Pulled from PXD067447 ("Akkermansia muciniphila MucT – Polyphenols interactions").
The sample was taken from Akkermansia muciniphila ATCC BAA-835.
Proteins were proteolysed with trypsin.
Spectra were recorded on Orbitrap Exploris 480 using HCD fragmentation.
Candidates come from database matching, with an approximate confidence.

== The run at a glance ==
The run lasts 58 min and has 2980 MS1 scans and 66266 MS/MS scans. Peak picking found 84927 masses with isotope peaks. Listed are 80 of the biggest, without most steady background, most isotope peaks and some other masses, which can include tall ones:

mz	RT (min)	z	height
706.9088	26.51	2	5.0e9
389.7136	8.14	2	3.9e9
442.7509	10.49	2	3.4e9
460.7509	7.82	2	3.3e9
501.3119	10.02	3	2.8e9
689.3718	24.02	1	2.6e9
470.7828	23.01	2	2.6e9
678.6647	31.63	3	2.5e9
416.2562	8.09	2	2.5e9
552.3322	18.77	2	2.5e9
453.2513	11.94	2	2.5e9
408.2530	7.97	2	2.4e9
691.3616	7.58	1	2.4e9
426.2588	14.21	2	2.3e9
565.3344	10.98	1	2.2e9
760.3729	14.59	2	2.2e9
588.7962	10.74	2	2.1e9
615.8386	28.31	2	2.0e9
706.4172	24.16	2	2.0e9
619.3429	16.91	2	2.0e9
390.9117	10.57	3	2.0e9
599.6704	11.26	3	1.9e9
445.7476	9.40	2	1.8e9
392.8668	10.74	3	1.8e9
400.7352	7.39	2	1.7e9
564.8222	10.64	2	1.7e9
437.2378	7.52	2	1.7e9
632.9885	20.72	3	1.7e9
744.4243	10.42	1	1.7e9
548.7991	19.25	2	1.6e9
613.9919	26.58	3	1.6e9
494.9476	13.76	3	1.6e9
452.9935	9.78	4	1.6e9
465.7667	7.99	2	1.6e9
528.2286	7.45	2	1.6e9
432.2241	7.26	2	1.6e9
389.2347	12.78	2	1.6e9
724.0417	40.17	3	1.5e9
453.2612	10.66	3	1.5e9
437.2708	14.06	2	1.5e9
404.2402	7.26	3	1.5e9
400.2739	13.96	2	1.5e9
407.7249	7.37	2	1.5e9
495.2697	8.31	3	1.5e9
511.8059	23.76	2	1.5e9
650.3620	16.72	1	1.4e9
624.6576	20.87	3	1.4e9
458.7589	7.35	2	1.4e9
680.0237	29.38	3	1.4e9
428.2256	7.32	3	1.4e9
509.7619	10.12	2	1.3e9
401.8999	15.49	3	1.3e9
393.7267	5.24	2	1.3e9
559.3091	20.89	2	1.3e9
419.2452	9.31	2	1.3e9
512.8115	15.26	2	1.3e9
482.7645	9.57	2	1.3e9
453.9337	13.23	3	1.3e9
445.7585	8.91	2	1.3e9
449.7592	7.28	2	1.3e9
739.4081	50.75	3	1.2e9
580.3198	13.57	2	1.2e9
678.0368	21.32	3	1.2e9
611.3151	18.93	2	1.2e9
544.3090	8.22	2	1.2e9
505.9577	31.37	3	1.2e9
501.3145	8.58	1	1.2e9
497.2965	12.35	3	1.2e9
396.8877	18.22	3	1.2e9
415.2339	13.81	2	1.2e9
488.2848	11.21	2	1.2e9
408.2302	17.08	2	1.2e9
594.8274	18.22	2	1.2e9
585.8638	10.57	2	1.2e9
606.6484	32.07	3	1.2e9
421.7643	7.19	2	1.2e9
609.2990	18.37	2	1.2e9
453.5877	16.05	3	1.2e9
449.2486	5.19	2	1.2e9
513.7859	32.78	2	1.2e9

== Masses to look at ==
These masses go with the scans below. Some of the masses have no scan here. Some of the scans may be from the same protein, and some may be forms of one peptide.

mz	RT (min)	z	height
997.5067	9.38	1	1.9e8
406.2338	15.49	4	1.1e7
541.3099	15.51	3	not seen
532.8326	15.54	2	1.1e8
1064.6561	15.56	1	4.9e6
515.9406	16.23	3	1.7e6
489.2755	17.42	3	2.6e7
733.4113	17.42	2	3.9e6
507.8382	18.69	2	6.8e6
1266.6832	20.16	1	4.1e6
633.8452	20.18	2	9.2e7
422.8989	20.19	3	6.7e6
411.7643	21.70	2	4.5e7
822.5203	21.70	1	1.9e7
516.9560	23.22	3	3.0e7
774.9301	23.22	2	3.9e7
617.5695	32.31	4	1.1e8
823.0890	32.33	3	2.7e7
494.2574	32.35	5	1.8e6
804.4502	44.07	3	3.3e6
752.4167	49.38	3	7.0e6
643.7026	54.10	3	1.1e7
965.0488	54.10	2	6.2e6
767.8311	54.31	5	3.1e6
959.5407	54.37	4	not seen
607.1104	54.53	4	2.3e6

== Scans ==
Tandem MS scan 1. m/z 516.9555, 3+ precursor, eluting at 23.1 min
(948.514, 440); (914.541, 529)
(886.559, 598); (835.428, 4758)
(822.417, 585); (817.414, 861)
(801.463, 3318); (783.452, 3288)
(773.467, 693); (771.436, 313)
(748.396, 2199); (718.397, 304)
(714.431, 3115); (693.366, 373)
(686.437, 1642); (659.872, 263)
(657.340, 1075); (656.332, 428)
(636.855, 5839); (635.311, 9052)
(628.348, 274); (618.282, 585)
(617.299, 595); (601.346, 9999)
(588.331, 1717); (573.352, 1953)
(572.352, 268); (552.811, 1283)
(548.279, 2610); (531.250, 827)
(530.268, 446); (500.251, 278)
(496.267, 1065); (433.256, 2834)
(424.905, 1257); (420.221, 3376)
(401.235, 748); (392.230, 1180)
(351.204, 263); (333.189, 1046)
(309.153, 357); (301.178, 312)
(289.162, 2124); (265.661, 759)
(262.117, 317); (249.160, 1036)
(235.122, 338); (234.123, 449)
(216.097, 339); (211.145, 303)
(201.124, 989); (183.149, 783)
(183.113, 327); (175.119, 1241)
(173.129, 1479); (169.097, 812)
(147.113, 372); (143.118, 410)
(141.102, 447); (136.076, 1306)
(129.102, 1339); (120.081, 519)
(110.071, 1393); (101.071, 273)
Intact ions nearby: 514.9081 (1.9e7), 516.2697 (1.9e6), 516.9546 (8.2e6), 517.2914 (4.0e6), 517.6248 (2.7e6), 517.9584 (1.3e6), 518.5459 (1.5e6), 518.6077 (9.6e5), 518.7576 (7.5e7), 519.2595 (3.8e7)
First choice: RIYPAISLSQSGTR
Conf.: near certain
Source protein: Transcription termination factor Rho (rho, B2UR37)
Peaks accounted for: 601.35 is b5 | 635.31 is y6 | 835.43 is y8 | 420.22 is y4 | 801.46 is b7 | 783.45 is b7-H2O | 714.43 is b6 | 433.26 is b3 | 548.28 is y5 | 748.40 is y7 | 573.35 is a5 | 686.44 is a6 | 173.13 is int IS-CO | 136.08 is immonium Y | 175.12 is y1 | 392.23 is b7-H2O++ | 333.19 is y3 | 201.12 is int IS | 817.41 is y8-H2O | 531.25 is y5-NH3 | 169.10 is int PA | 265.66 is b4++ | 401.24 is b7++ | 773.47 is a7 | 617.30 is y6-H2O | 618.28 is y6-NH3 | 914.54 is b8 | 141.10 is int PA-CO | 530.27 is y5-H2O | 948.51 is y9 | 309.15 is y6-H2O++ | 216.10 is int SQ | 183.11 is int IS-H2O | 301.18 is b5++ | 628.35 is b12-H2O++ | 101.07 is immonium Q

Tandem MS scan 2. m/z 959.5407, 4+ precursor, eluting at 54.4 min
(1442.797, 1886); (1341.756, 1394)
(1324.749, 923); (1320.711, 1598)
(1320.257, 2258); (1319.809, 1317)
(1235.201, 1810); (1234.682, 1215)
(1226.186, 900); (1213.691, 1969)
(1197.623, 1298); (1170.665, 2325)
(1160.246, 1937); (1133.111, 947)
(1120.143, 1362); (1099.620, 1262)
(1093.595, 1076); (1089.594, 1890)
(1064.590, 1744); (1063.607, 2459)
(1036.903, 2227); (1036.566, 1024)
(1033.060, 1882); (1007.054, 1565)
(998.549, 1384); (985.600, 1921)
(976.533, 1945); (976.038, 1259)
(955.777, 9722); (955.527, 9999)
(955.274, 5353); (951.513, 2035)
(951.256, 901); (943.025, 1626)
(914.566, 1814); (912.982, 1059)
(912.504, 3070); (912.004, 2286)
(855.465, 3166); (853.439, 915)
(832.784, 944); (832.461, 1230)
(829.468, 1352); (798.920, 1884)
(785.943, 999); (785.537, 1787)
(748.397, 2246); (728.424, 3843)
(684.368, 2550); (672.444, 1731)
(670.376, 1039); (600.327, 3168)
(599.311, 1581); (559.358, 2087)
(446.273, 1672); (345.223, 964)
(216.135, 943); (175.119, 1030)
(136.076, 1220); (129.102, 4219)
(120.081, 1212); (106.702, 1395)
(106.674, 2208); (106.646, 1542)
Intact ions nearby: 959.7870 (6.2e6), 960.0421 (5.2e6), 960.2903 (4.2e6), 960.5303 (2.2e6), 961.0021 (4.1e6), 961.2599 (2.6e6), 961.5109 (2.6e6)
First choice: RQLAMKPGWEGLQTLLQNISKTQNNAELLLTGLR
Conf.: very likely
Source protein: Transcription termination factor Rho (rho, B2UR37)
Peaks accounted for: 955.53 is parent-NH3++++ isotope | 955.78 is parent-NH3++++ 2nd isotope | 955.27 is parent-NH3++++ | 728.42 is b6 | 600.33 is b5 | 855.47 is b15++ | 912.50 is b16++ isotope | 684.37 is b12++ | 1063.61 is y19++ | 1170.67 is y21++ | 912.00 is b16++ | 748.40 is b13++ | 1036.90 is y28+++ isotope | 559.36 is y5 | 1213.69 is y11 | 976.53 is b17++ isotope | 985.60 is y9 | 1089.59 is b19++ | 1442.80 is y13 | 798.92 is b14++ | 1033.06 is b18++ | 914.57 is y8 | 785.54 is y7 | 672.44 is y6 | 446.27 is y4 | 943.03 is y17++ | 599.31 is b10++ | 1007.05 is y18++ | 1341.76 is y12 | 998.55 is y18-NH3++ | 1120.14 is y20++ | 829.47 is y15++ | 1197.62 is b10 | 976.04 is b17++ | 1234.68 is y22++ | 175.12 is y1 | 1036.57 is y28+++ | 785.94 is y14++ | 345.22 is y3 | 1133.11 is b20++ | 216.14 is int SK | 1226.19 is y22-NH3++

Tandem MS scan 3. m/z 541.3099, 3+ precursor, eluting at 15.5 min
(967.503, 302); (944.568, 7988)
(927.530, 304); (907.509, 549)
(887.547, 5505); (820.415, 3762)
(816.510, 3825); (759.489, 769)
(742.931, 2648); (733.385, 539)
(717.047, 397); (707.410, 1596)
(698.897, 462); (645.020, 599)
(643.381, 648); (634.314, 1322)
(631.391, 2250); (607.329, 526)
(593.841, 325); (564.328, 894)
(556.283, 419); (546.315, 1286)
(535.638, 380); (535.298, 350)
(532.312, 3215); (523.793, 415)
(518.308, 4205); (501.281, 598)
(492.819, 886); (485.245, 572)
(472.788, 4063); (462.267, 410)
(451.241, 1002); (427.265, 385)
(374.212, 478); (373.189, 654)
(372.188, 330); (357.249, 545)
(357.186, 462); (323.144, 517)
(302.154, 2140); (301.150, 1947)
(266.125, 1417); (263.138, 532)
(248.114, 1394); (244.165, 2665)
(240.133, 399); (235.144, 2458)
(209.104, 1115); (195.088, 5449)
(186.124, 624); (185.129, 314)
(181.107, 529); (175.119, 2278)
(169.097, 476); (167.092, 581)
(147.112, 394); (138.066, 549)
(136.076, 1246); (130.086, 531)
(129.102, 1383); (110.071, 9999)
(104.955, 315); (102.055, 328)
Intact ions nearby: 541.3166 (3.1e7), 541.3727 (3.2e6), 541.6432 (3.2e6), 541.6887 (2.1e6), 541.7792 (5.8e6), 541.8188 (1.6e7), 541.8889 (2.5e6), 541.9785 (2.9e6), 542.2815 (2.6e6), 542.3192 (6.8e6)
First choice: HAQVSDLVIERAKR
Conf.: very likely
Source protein: Transcription termination factor Rho (rho, B2UR37)
Peaks accounted for: 110.07 is immonium H | 742.93 is y13++ | 175.12 is y1 | 707.41 is y12++ | 209.10 is b2 | 492.82 is y8++ | 643.38 is y11++ | 181.11 is a2 | 357.19 is int ERA | 698.90 is y12-NH3++ | 535.64 is parent-NH3+++ | 102.06 is immonium E
Further peaks fit a co-eluting peptide: HGAGKIPFVR, charge 2, m/z 541.32; its peaks: 195.09 is b2 | 266.13 is b3 | 323.14 is b4 | 451.24 is b5 | 518.31 is y4 | 564.33 is b6 | 631.39 is y5 | 759.49 is y6 | 816.51 is y7 | 887.55 is y8 | 907.51 is b9 | 944.57 is y9

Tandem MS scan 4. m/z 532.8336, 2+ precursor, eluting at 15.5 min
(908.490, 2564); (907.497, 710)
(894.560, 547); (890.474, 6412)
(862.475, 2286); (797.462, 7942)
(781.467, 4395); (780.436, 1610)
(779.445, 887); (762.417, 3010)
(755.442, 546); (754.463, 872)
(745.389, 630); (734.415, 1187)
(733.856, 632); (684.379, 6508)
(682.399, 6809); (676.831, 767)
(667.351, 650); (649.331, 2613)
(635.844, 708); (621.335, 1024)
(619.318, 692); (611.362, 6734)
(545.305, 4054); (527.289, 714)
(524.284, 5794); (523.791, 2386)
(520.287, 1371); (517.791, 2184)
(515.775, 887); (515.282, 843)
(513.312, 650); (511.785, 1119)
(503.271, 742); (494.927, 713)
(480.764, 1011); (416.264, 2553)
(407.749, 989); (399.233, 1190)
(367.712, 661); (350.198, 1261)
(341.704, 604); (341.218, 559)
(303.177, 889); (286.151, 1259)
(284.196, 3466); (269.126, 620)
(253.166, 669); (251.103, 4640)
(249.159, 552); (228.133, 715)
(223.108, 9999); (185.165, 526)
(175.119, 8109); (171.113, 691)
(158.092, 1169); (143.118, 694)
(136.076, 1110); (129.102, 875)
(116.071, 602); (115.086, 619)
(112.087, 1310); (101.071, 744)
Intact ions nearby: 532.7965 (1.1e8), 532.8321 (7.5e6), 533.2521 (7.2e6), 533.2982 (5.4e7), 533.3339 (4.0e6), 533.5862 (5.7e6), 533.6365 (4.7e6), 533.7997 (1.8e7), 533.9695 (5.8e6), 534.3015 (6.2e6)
First choice: GLIVAPPRGGK
Conf.: very likely
Source protein: Transcription termination factor Rho (rho, B2UR37)
Peaks accounted for: 682.40 is y7 | 611.36 is y6 | 781.47 is y8 | 284.20 is b3 | 112.09 is immonium R-NH3 | 129.10 is y1-H2O | 143.12 is a2 | 171.11 is b2 | 341.70 is y7++ | 894.56 is y9
Further peaks fit a co-eluting peptide: SYIRELQR, charge 2, m/z 532.80; its peaks: 175.12 is y1 | 251.10 is b2 | 303.18 is y2 | 416.26 is y3 | 520.29 is b4 | 545.31 is y4 | 649.33 is b5 | 762.42 is b6 | 890.47 is b7

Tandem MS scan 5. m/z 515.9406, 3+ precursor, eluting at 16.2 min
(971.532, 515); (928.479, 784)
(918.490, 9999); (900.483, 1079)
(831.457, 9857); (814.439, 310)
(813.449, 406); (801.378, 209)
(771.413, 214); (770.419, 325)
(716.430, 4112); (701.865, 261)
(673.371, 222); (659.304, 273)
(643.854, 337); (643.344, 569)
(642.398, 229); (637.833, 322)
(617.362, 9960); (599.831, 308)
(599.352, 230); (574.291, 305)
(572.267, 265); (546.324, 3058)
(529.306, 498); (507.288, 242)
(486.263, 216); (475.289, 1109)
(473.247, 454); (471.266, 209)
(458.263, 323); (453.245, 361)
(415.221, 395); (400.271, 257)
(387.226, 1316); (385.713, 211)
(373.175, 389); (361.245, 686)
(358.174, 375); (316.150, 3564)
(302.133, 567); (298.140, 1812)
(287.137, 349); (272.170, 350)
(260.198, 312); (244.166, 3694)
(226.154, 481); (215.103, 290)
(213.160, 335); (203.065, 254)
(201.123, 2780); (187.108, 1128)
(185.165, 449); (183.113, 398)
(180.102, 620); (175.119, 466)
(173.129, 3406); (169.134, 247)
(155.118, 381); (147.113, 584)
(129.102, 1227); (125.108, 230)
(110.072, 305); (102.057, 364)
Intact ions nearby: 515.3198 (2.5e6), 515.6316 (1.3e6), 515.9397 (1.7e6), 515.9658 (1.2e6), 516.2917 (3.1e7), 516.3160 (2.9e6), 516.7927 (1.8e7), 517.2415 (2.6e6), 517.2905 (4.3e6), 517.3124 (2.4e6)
First choice: IM(ox)SGGLGSNALEKPR
Conf.: very likely
Source protein: Transcription termination factor Rho (rho, B2UR37)
Peaks accounted for: 643.34 is y13++ | 971.53 is y9 | 529.31 is y4 | 175.12 is y1 | 272.17 is y2 | 637.83 is b13++ | 599.83 is y12++ | 400.27 is y3 | 642.40 is y5 | 486.26 is y9++
Further peaks fit a co-eluting peptide: LSDVAANTLK, charge 2, m/z 516.29; its peaks: 147.11 is y1 | 201.12 is b2 | 260.20 is y2 | 316.15 is b3 | 361.25 is y3 | 415.22 is b4 | 475.29 is y4 | 546.32 is y5 | 617.36 is y6 | 716.43 is y7 | 831.46 is y8 | 918.49 is y9

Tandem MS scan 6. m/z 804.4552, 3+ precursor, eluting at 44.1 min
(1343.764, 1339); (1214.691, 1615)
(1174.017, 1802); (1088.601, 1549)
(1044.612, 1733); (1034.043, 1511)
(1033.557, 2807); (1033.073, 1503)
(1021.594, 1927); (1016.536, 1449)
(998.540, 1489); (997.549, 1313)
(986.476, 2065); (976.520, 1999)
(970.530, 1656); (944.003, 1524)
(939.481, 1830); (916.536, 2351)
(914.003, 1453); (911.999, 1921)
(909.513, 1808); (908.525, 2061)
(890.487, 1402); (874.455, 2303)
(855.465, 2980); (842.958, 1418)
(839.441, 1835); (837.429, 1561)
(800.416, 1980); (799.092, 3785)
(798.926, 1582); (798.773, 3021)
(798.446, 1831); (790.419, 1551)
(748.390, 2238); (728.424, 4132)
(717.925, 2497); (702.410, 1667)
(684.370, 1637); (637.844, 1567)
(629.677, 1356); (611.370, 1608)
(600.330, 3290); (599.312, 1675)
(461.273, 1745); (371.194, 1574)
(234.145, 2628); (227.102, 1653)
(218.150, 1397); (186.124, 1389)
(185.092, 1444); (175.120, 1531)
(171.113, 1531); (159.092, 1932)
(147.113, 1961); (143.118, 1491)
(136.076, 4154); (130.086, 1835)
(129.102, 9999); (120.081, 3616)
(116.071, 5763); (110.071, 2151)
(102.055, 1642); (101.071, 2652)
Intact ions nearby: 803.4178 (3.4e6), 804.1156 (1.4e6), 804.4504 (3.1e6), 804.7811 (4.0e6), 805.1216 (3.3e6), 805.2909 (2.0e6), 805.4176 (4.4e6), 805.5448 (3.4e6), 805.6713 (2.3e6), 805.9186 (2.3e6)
Relative to scan 2, this peptide measures about 1423.79 Da lighter. The peaks in common include that scan's b6, b10++, b12++, b13++, b14++, b15++, b16++ and b18++.
First choice: RQLAMKPGWEGLQTLLQNISK
Conf.: very likely
Source protein: Transcription termination factor Rho (rho, B2UR37)
Peaks accounted for: 129.10 is y1-H2O | 728.42 is b6 | 600.33 is b5 | 798.77 is parent-NH3+++ | 855.47 is b15++ | 101.07 is immonium Q | 234.15 is y2 | 916.54 is y8 | 748.39 is b13++ | 147.11 is y1 | 159.09 is immonium W | 912.00 is b16++ | 130.09 is y1-NH3 | 798.45 is parent-H2O+++ | 461.27 is y4 | 1044.61 is y9 | 599.31 is b10++ | 702.41 is y6 | 102.06 is immonium E | 684.37 is b12++ | 1214.69 is y11 | 798.93 is b14++ | 790.42 is b14-NH3++ | 1033.07 is b18++ | 998.54 is y18-H2O++ | 1343.76 is y12

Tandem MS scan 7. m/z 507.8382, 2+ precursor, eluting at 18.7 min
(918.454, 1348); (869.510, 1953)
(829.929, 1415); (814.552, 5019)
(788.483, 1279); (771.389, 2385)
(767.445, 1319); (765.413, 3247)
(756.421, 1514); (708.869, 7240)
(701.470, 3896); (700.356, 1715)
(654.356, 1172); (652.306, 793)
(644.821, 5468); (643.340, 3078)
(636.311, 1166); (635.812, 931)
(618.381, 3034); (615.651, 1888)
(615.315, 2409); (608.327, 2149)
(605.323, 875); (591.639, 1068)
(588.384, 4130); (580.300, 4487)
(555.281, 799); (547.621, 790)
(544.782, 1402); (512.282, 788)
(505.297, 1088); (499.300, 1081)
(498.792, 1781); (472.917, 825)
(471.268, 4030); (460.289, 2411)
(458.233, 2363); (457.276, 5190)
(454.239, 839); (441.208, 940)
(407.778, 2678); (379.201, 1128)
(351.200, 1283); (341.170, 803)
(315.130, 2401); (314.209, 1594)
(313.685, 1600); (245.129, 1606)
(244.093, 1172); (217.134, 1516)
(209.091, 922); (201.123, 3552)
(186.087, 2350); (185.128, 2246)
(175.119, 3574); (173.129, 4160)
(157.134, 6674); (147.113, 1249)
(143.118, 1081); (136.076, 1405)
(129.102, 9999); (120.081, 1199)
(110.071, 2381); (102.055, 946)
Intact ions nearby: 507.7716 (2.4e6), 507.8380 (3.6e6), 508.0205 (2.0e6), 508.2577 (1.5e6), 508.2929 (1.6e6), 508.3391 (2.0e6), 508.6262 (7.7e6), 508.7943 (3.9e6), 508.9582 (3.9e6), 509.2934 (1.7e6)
First choice: TVLLKTIAR
Conf.: near certain
Source protein: Transcription termination factor Rho (rho, B2UR37)
Peaks accounted for: 814.55 is y7 | 173.13 is a2 | 588.38 is y5 | 701.47 is y6 | 175.12 is y1 | 201.12 is b2 | 407.78 is y7++ | 460.29 is y4 | 314.21 is b3
Further peaks fit a co-eluting peptide: TKNNPVLIGEPGVGK, charge 3, m/z 508.29; its peaks: 147.11 is y1 | 457.28 is y5 | 643.34 is y7 | 654.36 is b6 | 756.42 is y8 | 767.45 is b7 | 869.51 is y9

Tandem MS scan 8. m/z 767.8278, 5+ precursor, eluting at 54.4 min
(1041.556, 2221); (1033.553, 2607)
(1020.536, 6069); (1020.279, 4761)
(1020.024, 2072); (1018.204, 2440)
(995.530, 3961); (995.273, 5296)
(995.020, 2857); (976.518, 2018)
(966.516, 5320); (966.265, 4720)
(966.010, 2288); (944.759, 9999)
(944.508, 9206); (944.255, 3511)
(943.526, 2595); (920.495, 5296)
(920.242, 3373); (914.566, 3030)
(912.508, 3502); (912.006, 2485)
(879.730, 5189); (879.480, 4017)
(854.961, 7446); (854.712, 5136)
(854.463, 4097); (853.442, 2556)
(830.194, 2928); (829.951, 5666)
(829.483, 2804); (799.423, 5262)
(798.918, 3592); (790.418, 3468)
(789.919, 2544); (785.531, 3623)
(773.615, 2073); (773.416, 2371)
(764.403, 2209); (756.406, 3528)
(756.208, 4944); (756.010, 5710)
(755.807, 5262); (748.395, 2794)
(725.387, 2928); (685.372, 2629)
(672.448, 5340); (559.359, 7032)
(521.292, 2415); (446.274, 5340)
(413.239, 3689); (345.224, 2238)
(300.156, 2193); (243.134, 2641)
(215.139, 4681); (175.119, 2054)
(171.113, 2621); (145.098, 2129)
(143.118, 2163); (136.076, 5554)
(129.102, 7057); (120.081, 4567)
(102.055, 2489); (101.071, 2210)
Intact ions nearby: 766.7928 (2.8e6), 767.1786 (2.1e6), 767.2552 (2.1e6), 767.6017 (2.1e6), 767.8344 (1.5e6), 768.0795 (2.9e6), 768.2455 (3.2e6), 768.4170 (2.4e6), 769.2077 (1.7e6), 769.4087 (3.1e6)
Same neutral mass as scan 2, at another charge and at about the same time. Recurring here: scan 2's b16++, y1, y3, y4, y5, y6, y7 and y8.
First choice: RQLAMKPGWEGLQTLLQNISKTQNNAELLLTGLR
Conf.: very likely
Source protein: Transcription termination factor Rho (rho, B2UR37)
Peaks accounted for: 559.36 is y5 | 446.27 is y4 | 672.45 is y6 | 799.42 is b14++ isotope | 413.24 is b7++ | 785.53 is y7 | 798.92 is b14++ | 912.51 is b16++ isotope | 790.42 is b14-NH3++ | 914.57 is y8 | 748.40 is b13++ | 789.92 is b14-H2O++ | 102.06 is immonium E | 912.01 is b16++ | 345.22 is y3 | 101.07 is immonium Q | 175.12 is y1

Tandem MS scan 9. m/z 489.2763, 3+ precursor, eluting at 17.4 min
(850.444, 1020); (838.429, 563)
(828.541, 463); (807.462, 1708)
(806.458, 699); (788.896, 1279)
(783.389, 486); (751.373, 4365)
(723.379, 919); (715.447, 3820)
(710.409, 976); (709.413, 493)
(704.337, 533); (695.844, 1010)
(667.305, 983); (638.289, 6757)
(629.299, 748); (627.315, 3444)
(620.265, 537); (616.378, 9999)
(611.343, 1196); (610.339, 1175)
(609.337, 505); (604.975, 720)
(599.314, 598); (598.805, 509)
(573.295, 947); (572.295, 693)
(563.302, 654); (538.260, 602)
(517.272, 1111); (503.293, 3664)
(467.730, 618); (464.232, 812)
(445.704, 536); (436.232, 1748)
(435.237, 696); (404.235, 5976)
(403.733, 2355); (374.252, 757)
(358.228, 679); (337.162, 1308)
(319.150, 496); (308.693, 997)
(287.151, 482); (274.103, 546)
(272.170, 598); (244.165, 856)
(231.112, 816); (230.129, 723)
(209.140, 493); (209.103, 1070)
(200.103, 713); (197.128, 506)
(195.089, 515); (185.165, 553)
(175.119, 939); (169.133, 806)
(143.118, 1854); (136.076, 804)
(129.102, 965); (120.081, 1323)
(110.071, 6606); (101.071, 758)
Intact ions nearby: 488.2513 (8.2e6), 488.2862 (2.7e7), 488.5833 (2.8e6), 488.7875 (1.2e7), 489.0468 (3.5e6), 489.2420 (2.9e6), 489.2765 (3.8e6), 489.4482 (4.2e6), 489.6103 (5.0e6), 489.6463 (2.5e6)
First choice: HAQVSDLVIERAK
Conf.: near certain
Source protein: Transcription termination factor Rho (rho, B2UR37)
Peaks accounted for: 616.38 is y5 | 638.29 is b6 | 110.07 is immonium H | 751.37 is b7 | 715.45 is y6 | 503.29 is y4 | 436.23 is b4 | 337.16 is b3 | 209.10 is b2 | 850.44 is b8 | 308.69 is y5++ | 129.10 is y1-H2O | 723.38 is a7 | 101.07 is immonium Q | 374.25 is y3 | 200.10 is int AQ | 358.23 is y6++ | 319.15 is b3-H2O

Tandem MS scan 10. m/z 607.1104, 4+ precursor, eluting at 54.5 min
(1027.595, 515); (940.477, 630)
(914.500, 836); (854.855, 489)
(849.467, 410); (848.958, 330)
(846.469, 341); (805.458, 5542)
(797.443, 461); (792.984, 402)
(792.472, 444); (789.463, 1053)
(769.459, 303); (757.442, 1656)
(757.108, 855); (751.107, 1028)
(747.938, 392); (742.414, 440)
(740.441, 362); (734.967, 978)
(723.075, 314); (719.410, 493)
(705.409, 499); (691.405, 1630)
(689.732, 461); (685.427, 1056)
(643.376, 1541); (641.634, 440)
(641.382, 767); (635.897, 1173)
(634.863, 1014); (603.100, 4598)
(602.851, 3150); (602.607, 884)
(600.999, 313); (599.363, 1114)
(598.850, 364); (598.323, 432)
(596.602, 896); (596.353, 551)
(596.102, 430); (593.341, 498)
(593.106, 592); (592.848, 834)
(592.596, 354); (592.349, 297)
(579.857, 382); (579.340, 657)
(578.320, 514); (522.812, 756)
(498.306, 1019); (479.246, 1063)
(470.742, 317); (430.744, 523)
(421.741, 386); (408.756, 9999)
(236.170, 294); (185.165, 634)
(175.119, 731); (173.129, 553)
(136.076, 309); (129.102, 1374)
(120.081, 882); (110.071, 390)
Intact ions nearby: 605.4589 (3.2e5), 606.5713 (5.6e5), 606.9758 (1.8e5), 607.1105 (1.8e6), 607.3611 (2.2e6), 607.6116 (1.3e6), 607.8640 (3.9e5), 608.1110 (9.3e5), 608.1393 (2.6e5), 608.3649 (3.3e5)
First choice: RLVEMGRDVVILLDSLTRLAR
Conf.: near certain
Source protein: Transcription termination factor Rho (rho, B2UR37)
Peaks accounted for: 408.76 is y7++ | 805.46 is b14++ | 603.10 is parent-NH3++++ isotope | 602.85 is parent-NH3++++ | 757.44 is y20+++ isotope | 691.41 is b12++ | 643.38 is y17+++ | 635.90 is y11++ | 599.36 is y5-NH3 | 479.25 is b8++ | 685.43 is y12++ | 751.11 is b20+++ | 498.31 is b4 | 634.86 is b11++ | 734.97 is y13++ | 602.61 is parent-H2O++++ | 757.11 is y20+++ | 914.50 is y8-NH3 | 522.81 is y9++ | 175.12 is y1 | 940.48 is b8-NH3 | 1027.60 is y9-NH3 | 578.32 is b10++ | 719.41 is y19+++ | 689.73 is b18+++ | 792.47 is y14++ | 747.94 is b13++ | 421.74 is b7++ | 470.74 is b8-NH3++

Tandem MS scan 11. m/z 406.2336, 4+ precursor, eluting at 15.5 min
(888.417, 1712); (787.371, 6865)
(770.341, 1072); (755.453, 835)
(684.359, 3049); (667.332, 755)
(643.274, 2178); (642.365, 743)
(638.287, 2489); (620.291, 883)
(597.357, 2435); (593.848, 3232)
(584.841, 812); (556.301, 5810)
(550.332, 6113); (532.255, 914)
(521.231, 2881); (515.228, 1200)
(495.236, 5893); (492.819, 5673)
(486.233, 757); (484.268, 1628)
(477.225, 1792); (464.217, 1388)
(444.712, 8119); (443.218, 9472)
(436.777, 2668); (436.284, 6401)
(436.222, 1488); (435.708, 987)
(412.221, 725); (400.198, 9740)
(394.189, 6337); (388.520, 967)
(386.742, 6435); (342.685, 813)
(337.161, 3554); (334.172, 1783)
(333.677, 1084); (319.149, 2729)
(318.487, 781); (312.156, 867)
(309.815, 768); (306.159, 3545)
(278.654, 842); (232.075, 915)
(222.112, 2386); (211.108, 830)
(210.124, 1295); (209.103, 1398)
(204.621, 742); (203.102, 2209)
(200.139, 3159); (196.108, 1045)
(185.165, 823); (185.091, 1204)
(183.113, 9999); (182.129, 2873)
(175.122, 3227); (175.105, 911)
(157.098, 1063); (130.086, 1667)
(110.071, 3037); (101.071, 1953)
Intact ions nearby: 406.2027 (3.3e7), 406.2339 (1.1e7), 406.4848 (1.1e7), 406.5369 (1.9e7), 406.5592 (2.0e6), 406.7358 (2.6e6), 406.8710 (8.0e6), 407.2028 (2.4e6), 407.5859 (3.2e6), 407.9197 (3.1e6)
Against scan 9, the neutral mass is about 156.10 Da heavier. The peaks in common include that scan's b2, b3 and b6. Shifted by that mass, divided by the ion's charge: that scan's y5++ to 386.74 (y6++ here).
First choice: HAQVSDLVIERAKR
Conf.: near certain
Source protein: Transcription termination factor Rho (rho, B2UR37)
Peaks accounted for: 386.74 is y6++ | 550.33 is y9++ | 492.82 is y8++ | 337.16 is b3 | 593.85 is y10++ | 110.07 is immonium H | 319.15 is b3-H2O | 638.29 is b6 | 101.07 is immonium Q | 209.10 is b2 | 755.45 is y6-NH3 | 584.84 is y10-H2O++ | 642.37 is y5-NH3
Further peaks fit a co-eluting peptide: QVTTCQLHMR, charge 3, m/z 406.20; its peaks: 306.16 is y2 | 443.22 is y3 | 556.30 is y4 | 684.36 is y5 | 787.37 is y6 | 888.42 is y7

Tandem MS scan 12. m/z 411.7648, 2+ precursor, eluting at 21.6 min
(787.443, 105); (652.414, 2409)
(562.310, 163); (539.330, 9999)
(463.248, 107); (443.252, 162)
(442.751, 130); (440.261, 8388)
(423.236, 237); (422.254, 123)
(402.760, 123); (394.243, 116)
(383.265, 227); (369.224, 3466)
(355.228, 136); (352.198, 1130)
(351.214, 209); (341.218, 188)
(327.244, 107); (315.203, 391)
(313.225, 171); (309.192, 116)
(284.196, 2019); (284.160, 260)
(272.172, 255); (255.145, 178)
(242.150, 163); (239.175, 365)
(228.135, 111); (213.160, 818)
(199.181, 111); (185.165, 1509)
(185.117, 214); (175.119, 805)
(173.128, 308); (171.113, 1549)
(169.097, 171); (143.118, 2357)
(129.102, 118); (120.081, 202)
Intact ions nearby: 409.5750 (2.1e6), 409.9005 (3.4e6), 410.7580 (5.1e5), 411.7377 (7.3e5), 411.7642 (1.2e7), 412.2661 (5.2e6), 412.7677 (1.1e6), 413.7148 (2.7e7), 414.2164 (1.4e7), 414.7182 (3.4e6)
Relative to scan 4, this peptide measures about 242.14 Da lighter. The peaks in common include that scan's b2 and b3. Moved by the same mass: scan 4's y6 to 369.22 (y3 here), y7 to 440.26 (y4 here), y8 to 539.33 (y5 here), y9 to 652.41 (y6 here).
First choice: GLIVAPPR
Conf.: near certain
Source protein: Transcription termination factor Rho (rho, B2UR37)
Peaks accounted for: 539.33 is y5 | 440.26 is y4 | 369.22 is y3 | 652.41 is y6 | 143.12 is a2 | 284.20 is b3 | 171.11 is b2 | 185.17 is int IV-CO | 352.20 is y3-NH3 | 213.16 is int IV | 175.12 is y1 | 272.17 is y2 | 423.24 is y4-NH3 | 383.27 is b4 | 351.21 is y3-H2O | 255.15 is y2-NH3 | 169.10 is int AP | 422.25 is y4-H2O | 402.76 is parent-H2O++

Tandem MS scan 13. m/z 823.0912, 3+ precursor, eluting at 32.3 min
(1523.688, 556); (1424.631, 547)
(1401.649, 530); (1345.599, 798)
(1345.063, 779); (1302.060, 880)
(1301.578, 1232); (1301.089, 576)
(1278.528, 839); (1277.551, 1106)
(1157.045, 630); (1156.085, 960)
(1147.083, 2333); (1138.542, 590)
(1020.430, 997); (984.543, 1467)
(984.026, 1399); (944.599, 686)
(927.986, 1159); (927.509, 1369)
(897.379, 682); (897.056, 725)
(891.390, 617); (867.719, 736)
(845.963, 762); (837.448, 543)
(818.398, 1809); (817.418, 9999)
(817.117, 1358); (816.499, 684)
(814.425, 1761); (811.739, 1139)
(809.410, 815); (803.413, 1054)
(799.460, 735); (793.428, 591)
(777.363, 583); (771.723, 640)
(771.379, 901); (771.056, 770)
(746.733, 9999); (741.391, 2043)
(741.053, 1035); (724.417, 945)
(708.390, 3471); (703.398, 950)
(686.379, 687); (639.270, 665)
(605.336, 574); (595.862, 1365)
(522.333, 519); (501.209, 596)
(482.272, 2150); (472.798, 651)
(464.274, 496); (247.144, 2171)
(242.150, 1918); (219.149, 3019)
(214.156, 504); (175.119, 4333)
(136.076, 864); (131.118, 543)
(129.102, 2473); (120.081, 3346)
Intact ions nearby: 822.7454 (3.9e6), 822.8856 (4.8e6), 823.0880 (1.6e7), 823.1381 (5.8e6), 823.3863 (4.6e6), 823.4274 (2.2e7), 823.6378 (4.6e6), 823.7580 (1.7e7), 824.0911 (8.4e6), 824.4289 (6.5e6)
First choice: NDDRLYNEQEFVKIMQLRR
Conf.: near certain
Source protein: Transcription termination factor Rho (rho, B2UR37)
Peaks accounted for: 746.73 is y17+++ | 817.42 is parent-NH3+++ | 175.12 is y1 | 708.39 is y16+++ | 120.08 is immonium F | 219.15 is int FV-CO | 1147.08 is b18++ | 247.14 is int FV | 242.15 is int QL | 984.03 is y15++ | 927.51 is y14++ | 595.86 is y9++ | 1277.55 is b10 | 1020.43 is b8 | 703.40 is y5 | 724.42 is y11++ | 136.08 is immonium Y | 845.96 is y13++ | 799.46 is y6-NH3 | 686.38 is y5-NH3 | 944.60 is y7 | 816.50 is y6 | 639.27 is b10++ | 472.80 is y7++ | 891.39 is b7 | 501.21 is b4 | 1138.54 is b18-NH3++ | 777.36 is b6 | 1523.69 is b12 | 1424.63 is b11 | 837.45 is y13-NH3++ | 522.33 is y8++ | 214.16 is int QL-CO | 464.27 is y7-NH3++

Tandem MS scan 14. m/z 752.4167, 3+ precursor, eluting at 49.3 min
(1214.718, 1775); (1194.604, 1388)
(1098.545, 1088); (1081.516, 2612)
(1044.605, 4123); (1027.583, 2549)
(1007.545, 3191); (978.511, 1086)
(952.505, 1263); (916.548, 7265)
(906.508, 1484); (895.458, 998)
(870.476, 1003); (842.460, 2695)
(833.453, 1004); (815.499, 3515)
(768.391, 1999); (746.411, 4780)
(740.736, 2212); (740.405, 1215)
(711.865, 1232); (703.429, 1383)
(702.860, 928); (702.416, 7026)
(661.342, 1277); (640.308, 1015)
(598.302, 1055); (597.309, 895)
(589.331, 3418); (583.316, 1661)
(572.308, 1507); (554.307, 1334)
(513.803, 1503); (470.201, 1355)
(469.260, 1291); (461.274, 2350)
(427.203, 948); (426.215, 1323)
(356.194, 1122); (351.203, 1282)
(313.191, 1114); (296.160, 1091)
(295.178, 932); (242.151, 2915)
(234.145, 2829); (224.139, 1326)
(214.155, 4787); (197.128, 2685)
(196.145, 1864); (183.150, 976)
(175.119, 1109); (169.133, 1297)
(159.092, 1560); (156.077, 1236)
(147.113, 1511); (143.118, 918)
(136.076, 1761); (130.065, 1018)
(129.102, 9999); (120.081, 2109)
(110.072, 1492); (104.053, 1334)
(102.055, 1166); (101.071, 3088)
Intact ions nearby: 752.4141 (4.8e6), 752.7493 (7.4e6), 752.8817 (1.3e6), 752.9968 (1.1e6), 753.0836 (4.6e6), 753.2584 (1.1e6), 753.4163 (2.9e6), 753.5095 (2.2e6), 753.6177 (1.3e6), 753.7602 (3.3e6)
Compared with scan 6, this peptide measures about 156.12 Da lighter. Shared peaks include that scan's y1, y2, y4, y6, y8 and y9.
First choice: QLAMKPGWEGLQTLLQNISK
Conf.: near certain
Source protein: Transcription termination factor Rho (rho, B2UR37)
Peaks accounted for: 129.10 is y1-H2O | 916.55 is y8 | 702.42 is y6 | 214.16 is a2 | 746.41 is parent-H2O+++ | 1044.61 is y9 | 815.50 is y7 | 589.33 is y5 | 1007.55 is y18++ | 101.07 is a1 | 242.15 is b2 | 234.15 is y2 | 842.46 is y15++ | 1081.52 is b10-NH3 | 1027.58 is y9-NH3 | 461.27 is y4 | 1214.72 is y11 | 159.09 is immonium W | 147.11 is y1 | 572.31 is y5-NH3 | 513.80 is y9-H2O++ | 906.51 is y16++ | 1194.60 is b11-NH3 | 104.05 is immonium M | 224.14 is b2-H2O | 426.22 is b4-H2O | 469.26 is int KPGW | 661.34 is b12-H2O++ | 711.87 is b13-H2O++ | 102.06 is immonium E | 356.19 is int LQN | 313.19 is b3 | 296.16 is b3-NH3 | 1098.55 is b10 | 640.31 is int PGWEGL | 833.45 is y15-H2O++ | 895.46 is b8-NH3 | 427.20 is b4-NH3 | 295.18 is b3-H2O | 597.31 is b11-H2O++

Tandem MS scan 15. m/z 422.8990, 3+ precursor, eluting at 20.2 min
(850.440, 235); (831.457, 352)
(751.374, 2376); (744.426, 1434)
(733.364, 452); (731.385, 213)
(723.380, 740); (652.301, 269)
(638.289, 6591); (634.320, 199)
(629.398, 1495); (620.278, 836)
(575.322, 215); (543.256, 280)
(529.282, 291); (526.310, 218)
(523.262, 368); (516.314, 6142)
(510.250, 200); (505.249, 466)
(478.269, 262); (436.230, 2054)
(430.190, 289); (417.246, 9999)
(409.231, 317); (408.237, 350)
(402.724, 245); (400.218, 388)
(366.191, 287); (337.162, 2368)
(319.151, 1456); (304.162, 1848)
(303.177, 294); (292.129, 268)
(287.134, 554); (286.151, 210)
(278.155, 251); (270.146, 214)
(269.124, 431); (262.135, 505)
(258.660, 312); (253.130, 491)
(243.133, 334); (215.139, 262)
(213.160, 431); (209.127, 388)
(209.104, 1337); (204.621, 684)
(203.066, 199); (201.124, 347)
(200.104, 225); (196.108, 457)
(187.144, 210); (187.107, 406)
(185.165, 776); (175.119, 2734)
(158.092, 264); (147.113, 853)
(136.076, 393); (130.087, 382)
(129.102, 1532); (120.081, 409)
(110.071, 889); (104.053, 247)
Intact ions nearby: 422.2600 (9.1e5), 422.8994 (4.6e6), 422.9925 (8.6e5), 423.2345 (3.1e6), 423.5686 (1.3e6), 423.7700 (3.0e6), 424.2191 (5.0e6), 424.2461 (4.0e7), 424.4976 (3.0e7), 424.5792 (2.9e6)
Relative to scan 9, the neutral mass is about 199.13 Da lighter. Recurring here: that scan's b2, b3, b4, b6, b7 and b8. Shifted by that mass, divided by the ion's charge: that scan's y3 to 175.12 (y1 here), y4 to 304.16 (y2 here), y5 to 417.25 (y3 here), y5++ to 209.13 (y3++ here), y6 to 516.31 (y4 here).
First choice: HAQVSDLVIER
Conf.: near certain
Source protein: Transcription termination factor Rho (rho, B2UR37)
Peaks accounted for: 417.25 is y3 | 638.29 is b6 | 516.31 is y4 | 175.12 is y1 | 751.37 is b7 | 337.16 is b3 | 436.23 is b4 | 304.16 is y2 | 629.40 is y5 | 319.15 is b3-H2O | 744.43 is y6 | 209.10 is b2 | 110.07 is immonium H | 620.28 is b6-H2O | 185.17 is int LV-CO | 723.38 is a7 | 287.13 is y2-NH3 | 262.14 is b5++ | 253.13 is b5-H2O++ | 505.25 is b5-H2O | 733.36 is b7-H2O | 213.16 is int LV | 187.11 is int VS | 209.13 is y3++ | 400.22 is y3-NH3 | 523.26 is b5 | 831.46 is y7 | 408.24 is a4 | 243.13 is int IE | 258.66 is y4++ | 430.19 is int QVSD | 158.09 is y1-NH3 | 215.14 is int IE-CO | 850.44 is b8 | 200.10 is int AQ | 286.15 is y2-H2O | 203.07 is int SD

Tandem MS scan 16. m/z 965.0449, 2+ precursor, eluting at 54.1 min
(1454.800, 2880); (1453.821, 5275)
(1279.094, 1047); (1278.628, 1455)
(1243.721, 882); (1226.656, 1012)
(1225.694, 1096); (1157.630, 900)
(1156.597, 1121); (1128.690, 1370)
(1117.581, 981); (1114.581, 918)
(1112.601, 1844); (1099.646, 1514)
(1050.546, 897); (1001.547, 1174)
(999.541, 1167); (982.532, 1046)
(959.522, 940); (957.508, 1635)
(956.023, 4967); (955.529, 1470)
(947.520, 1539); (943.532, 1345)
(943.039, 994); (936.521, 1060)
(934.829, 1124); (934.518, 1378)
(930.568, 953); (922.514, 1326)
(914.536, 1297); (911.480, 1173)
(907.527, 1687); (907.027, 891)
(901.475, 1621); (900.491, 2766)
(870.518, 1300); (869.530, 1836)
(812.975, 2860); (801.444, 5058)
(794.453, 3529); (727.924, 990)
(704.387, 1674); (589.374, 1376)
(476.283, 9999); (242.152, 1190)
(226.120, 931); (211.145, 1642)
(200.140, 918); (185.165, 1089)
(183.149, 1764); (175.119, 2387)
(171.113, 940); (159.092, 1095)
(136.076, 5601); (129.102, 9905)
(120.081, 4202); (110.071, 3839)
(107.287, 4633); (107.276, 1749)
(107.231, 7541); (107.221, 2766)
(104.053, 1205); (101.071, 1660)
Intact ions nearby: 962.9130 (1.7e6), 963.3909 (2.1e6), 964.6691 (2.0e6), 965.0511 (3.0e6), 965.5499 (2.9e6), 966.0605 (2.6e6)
First choice: LVEMGRDVVILLDSLTR
Conf.: near certain
Source protein: Transcription termination factor Rho (rho, B2UR37)
Peaks accounted for: 476.28 is y4 | 1453.82 is b13 | 956.02 is parent-H2O++ | 794.45 is y14++ | 175.12 is y1 | 1112.60 is b10 | 704.39 is y6 | 1128.69 is y10 | 104.05 is immonium M | 999.54 is b9 | 1225.69 is b11 | 185.17 is a2 | 930.57 is y8 | 1243.72 is y11

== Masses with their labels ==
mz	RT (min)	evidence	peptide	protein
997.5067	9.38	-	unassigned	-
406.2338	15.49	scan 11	HAQVSDLVIERAKR	rho
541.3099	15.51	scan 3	HAQVSDLVIERAKR	rho
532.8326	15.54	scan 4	GLIVAPPRGGK	rho
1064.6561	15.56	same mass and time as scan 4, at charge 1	GLIVAPPRGGK	rho
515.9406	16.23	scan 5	IM(ox)SGGLGSNALEKPR	rho
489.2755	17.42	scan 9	HAQVSDLVIERAK	rho
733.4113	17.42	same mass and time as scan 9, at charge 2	HAQVSDLVIERAK	rho
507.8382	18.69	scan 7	TVLLKTIAR	rho
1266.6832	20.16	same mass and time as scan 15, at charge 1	HAQVSDLVIER	rho
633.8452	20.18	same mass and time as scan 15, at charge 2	HAQVSDLVIER	rho
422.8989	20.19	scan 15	HAQVSDLVIER	rho
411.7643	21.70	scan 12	GLIVAPPR	rho
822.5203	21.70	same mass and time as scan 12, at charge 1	GLIVAPPR	rho
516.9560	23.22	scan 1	RIYPAISLSQSGTR	rho
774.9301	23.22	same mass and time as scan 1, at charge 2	RIYPAISLSQSGTR	rho
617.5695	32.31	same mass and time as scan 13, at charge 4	NDDRLYNEQEFVKIMQLRR	rho
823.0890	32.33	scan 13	NDDRLYNEQEFVKIMQLRR	rho
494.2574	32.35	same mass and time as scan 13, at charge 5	NDDRLYNEQEFVKIMQLRR	rho
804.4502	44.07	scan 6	RQLAMKPGWEGLQTLLQNISK	rho
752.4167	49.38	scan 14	QLAMKPGWEGLQTLLQNISK	rho
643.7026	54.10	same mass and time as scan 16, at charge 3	LVEMGRDVVILLDSLTR	rho
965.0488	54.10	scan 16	LVEMGRDVVILLDSLTR	rho
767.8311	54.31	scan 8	RQLAMKPGWEGLQTLLQNISKTQNNAELLLTGLR	rho
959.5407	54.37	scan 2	RQLAMKPGWEGLQTLLQNISKTQNNAELLLTGLR	rho
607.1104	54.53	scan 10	RLVEMGRDVVILLDSLTRLAR	rho

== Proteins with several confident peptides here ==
- Scans 1, 2, 3, 4, 5, 6, 7, 8, 9, 10, 11, 12, 13, 14, 15 and 16: 14 peptides of Transcription termination factor Rho (rho, B2UR37). These scans cover residues 231-250, 296-329, 340-354 and 409-474 of its 474 residues.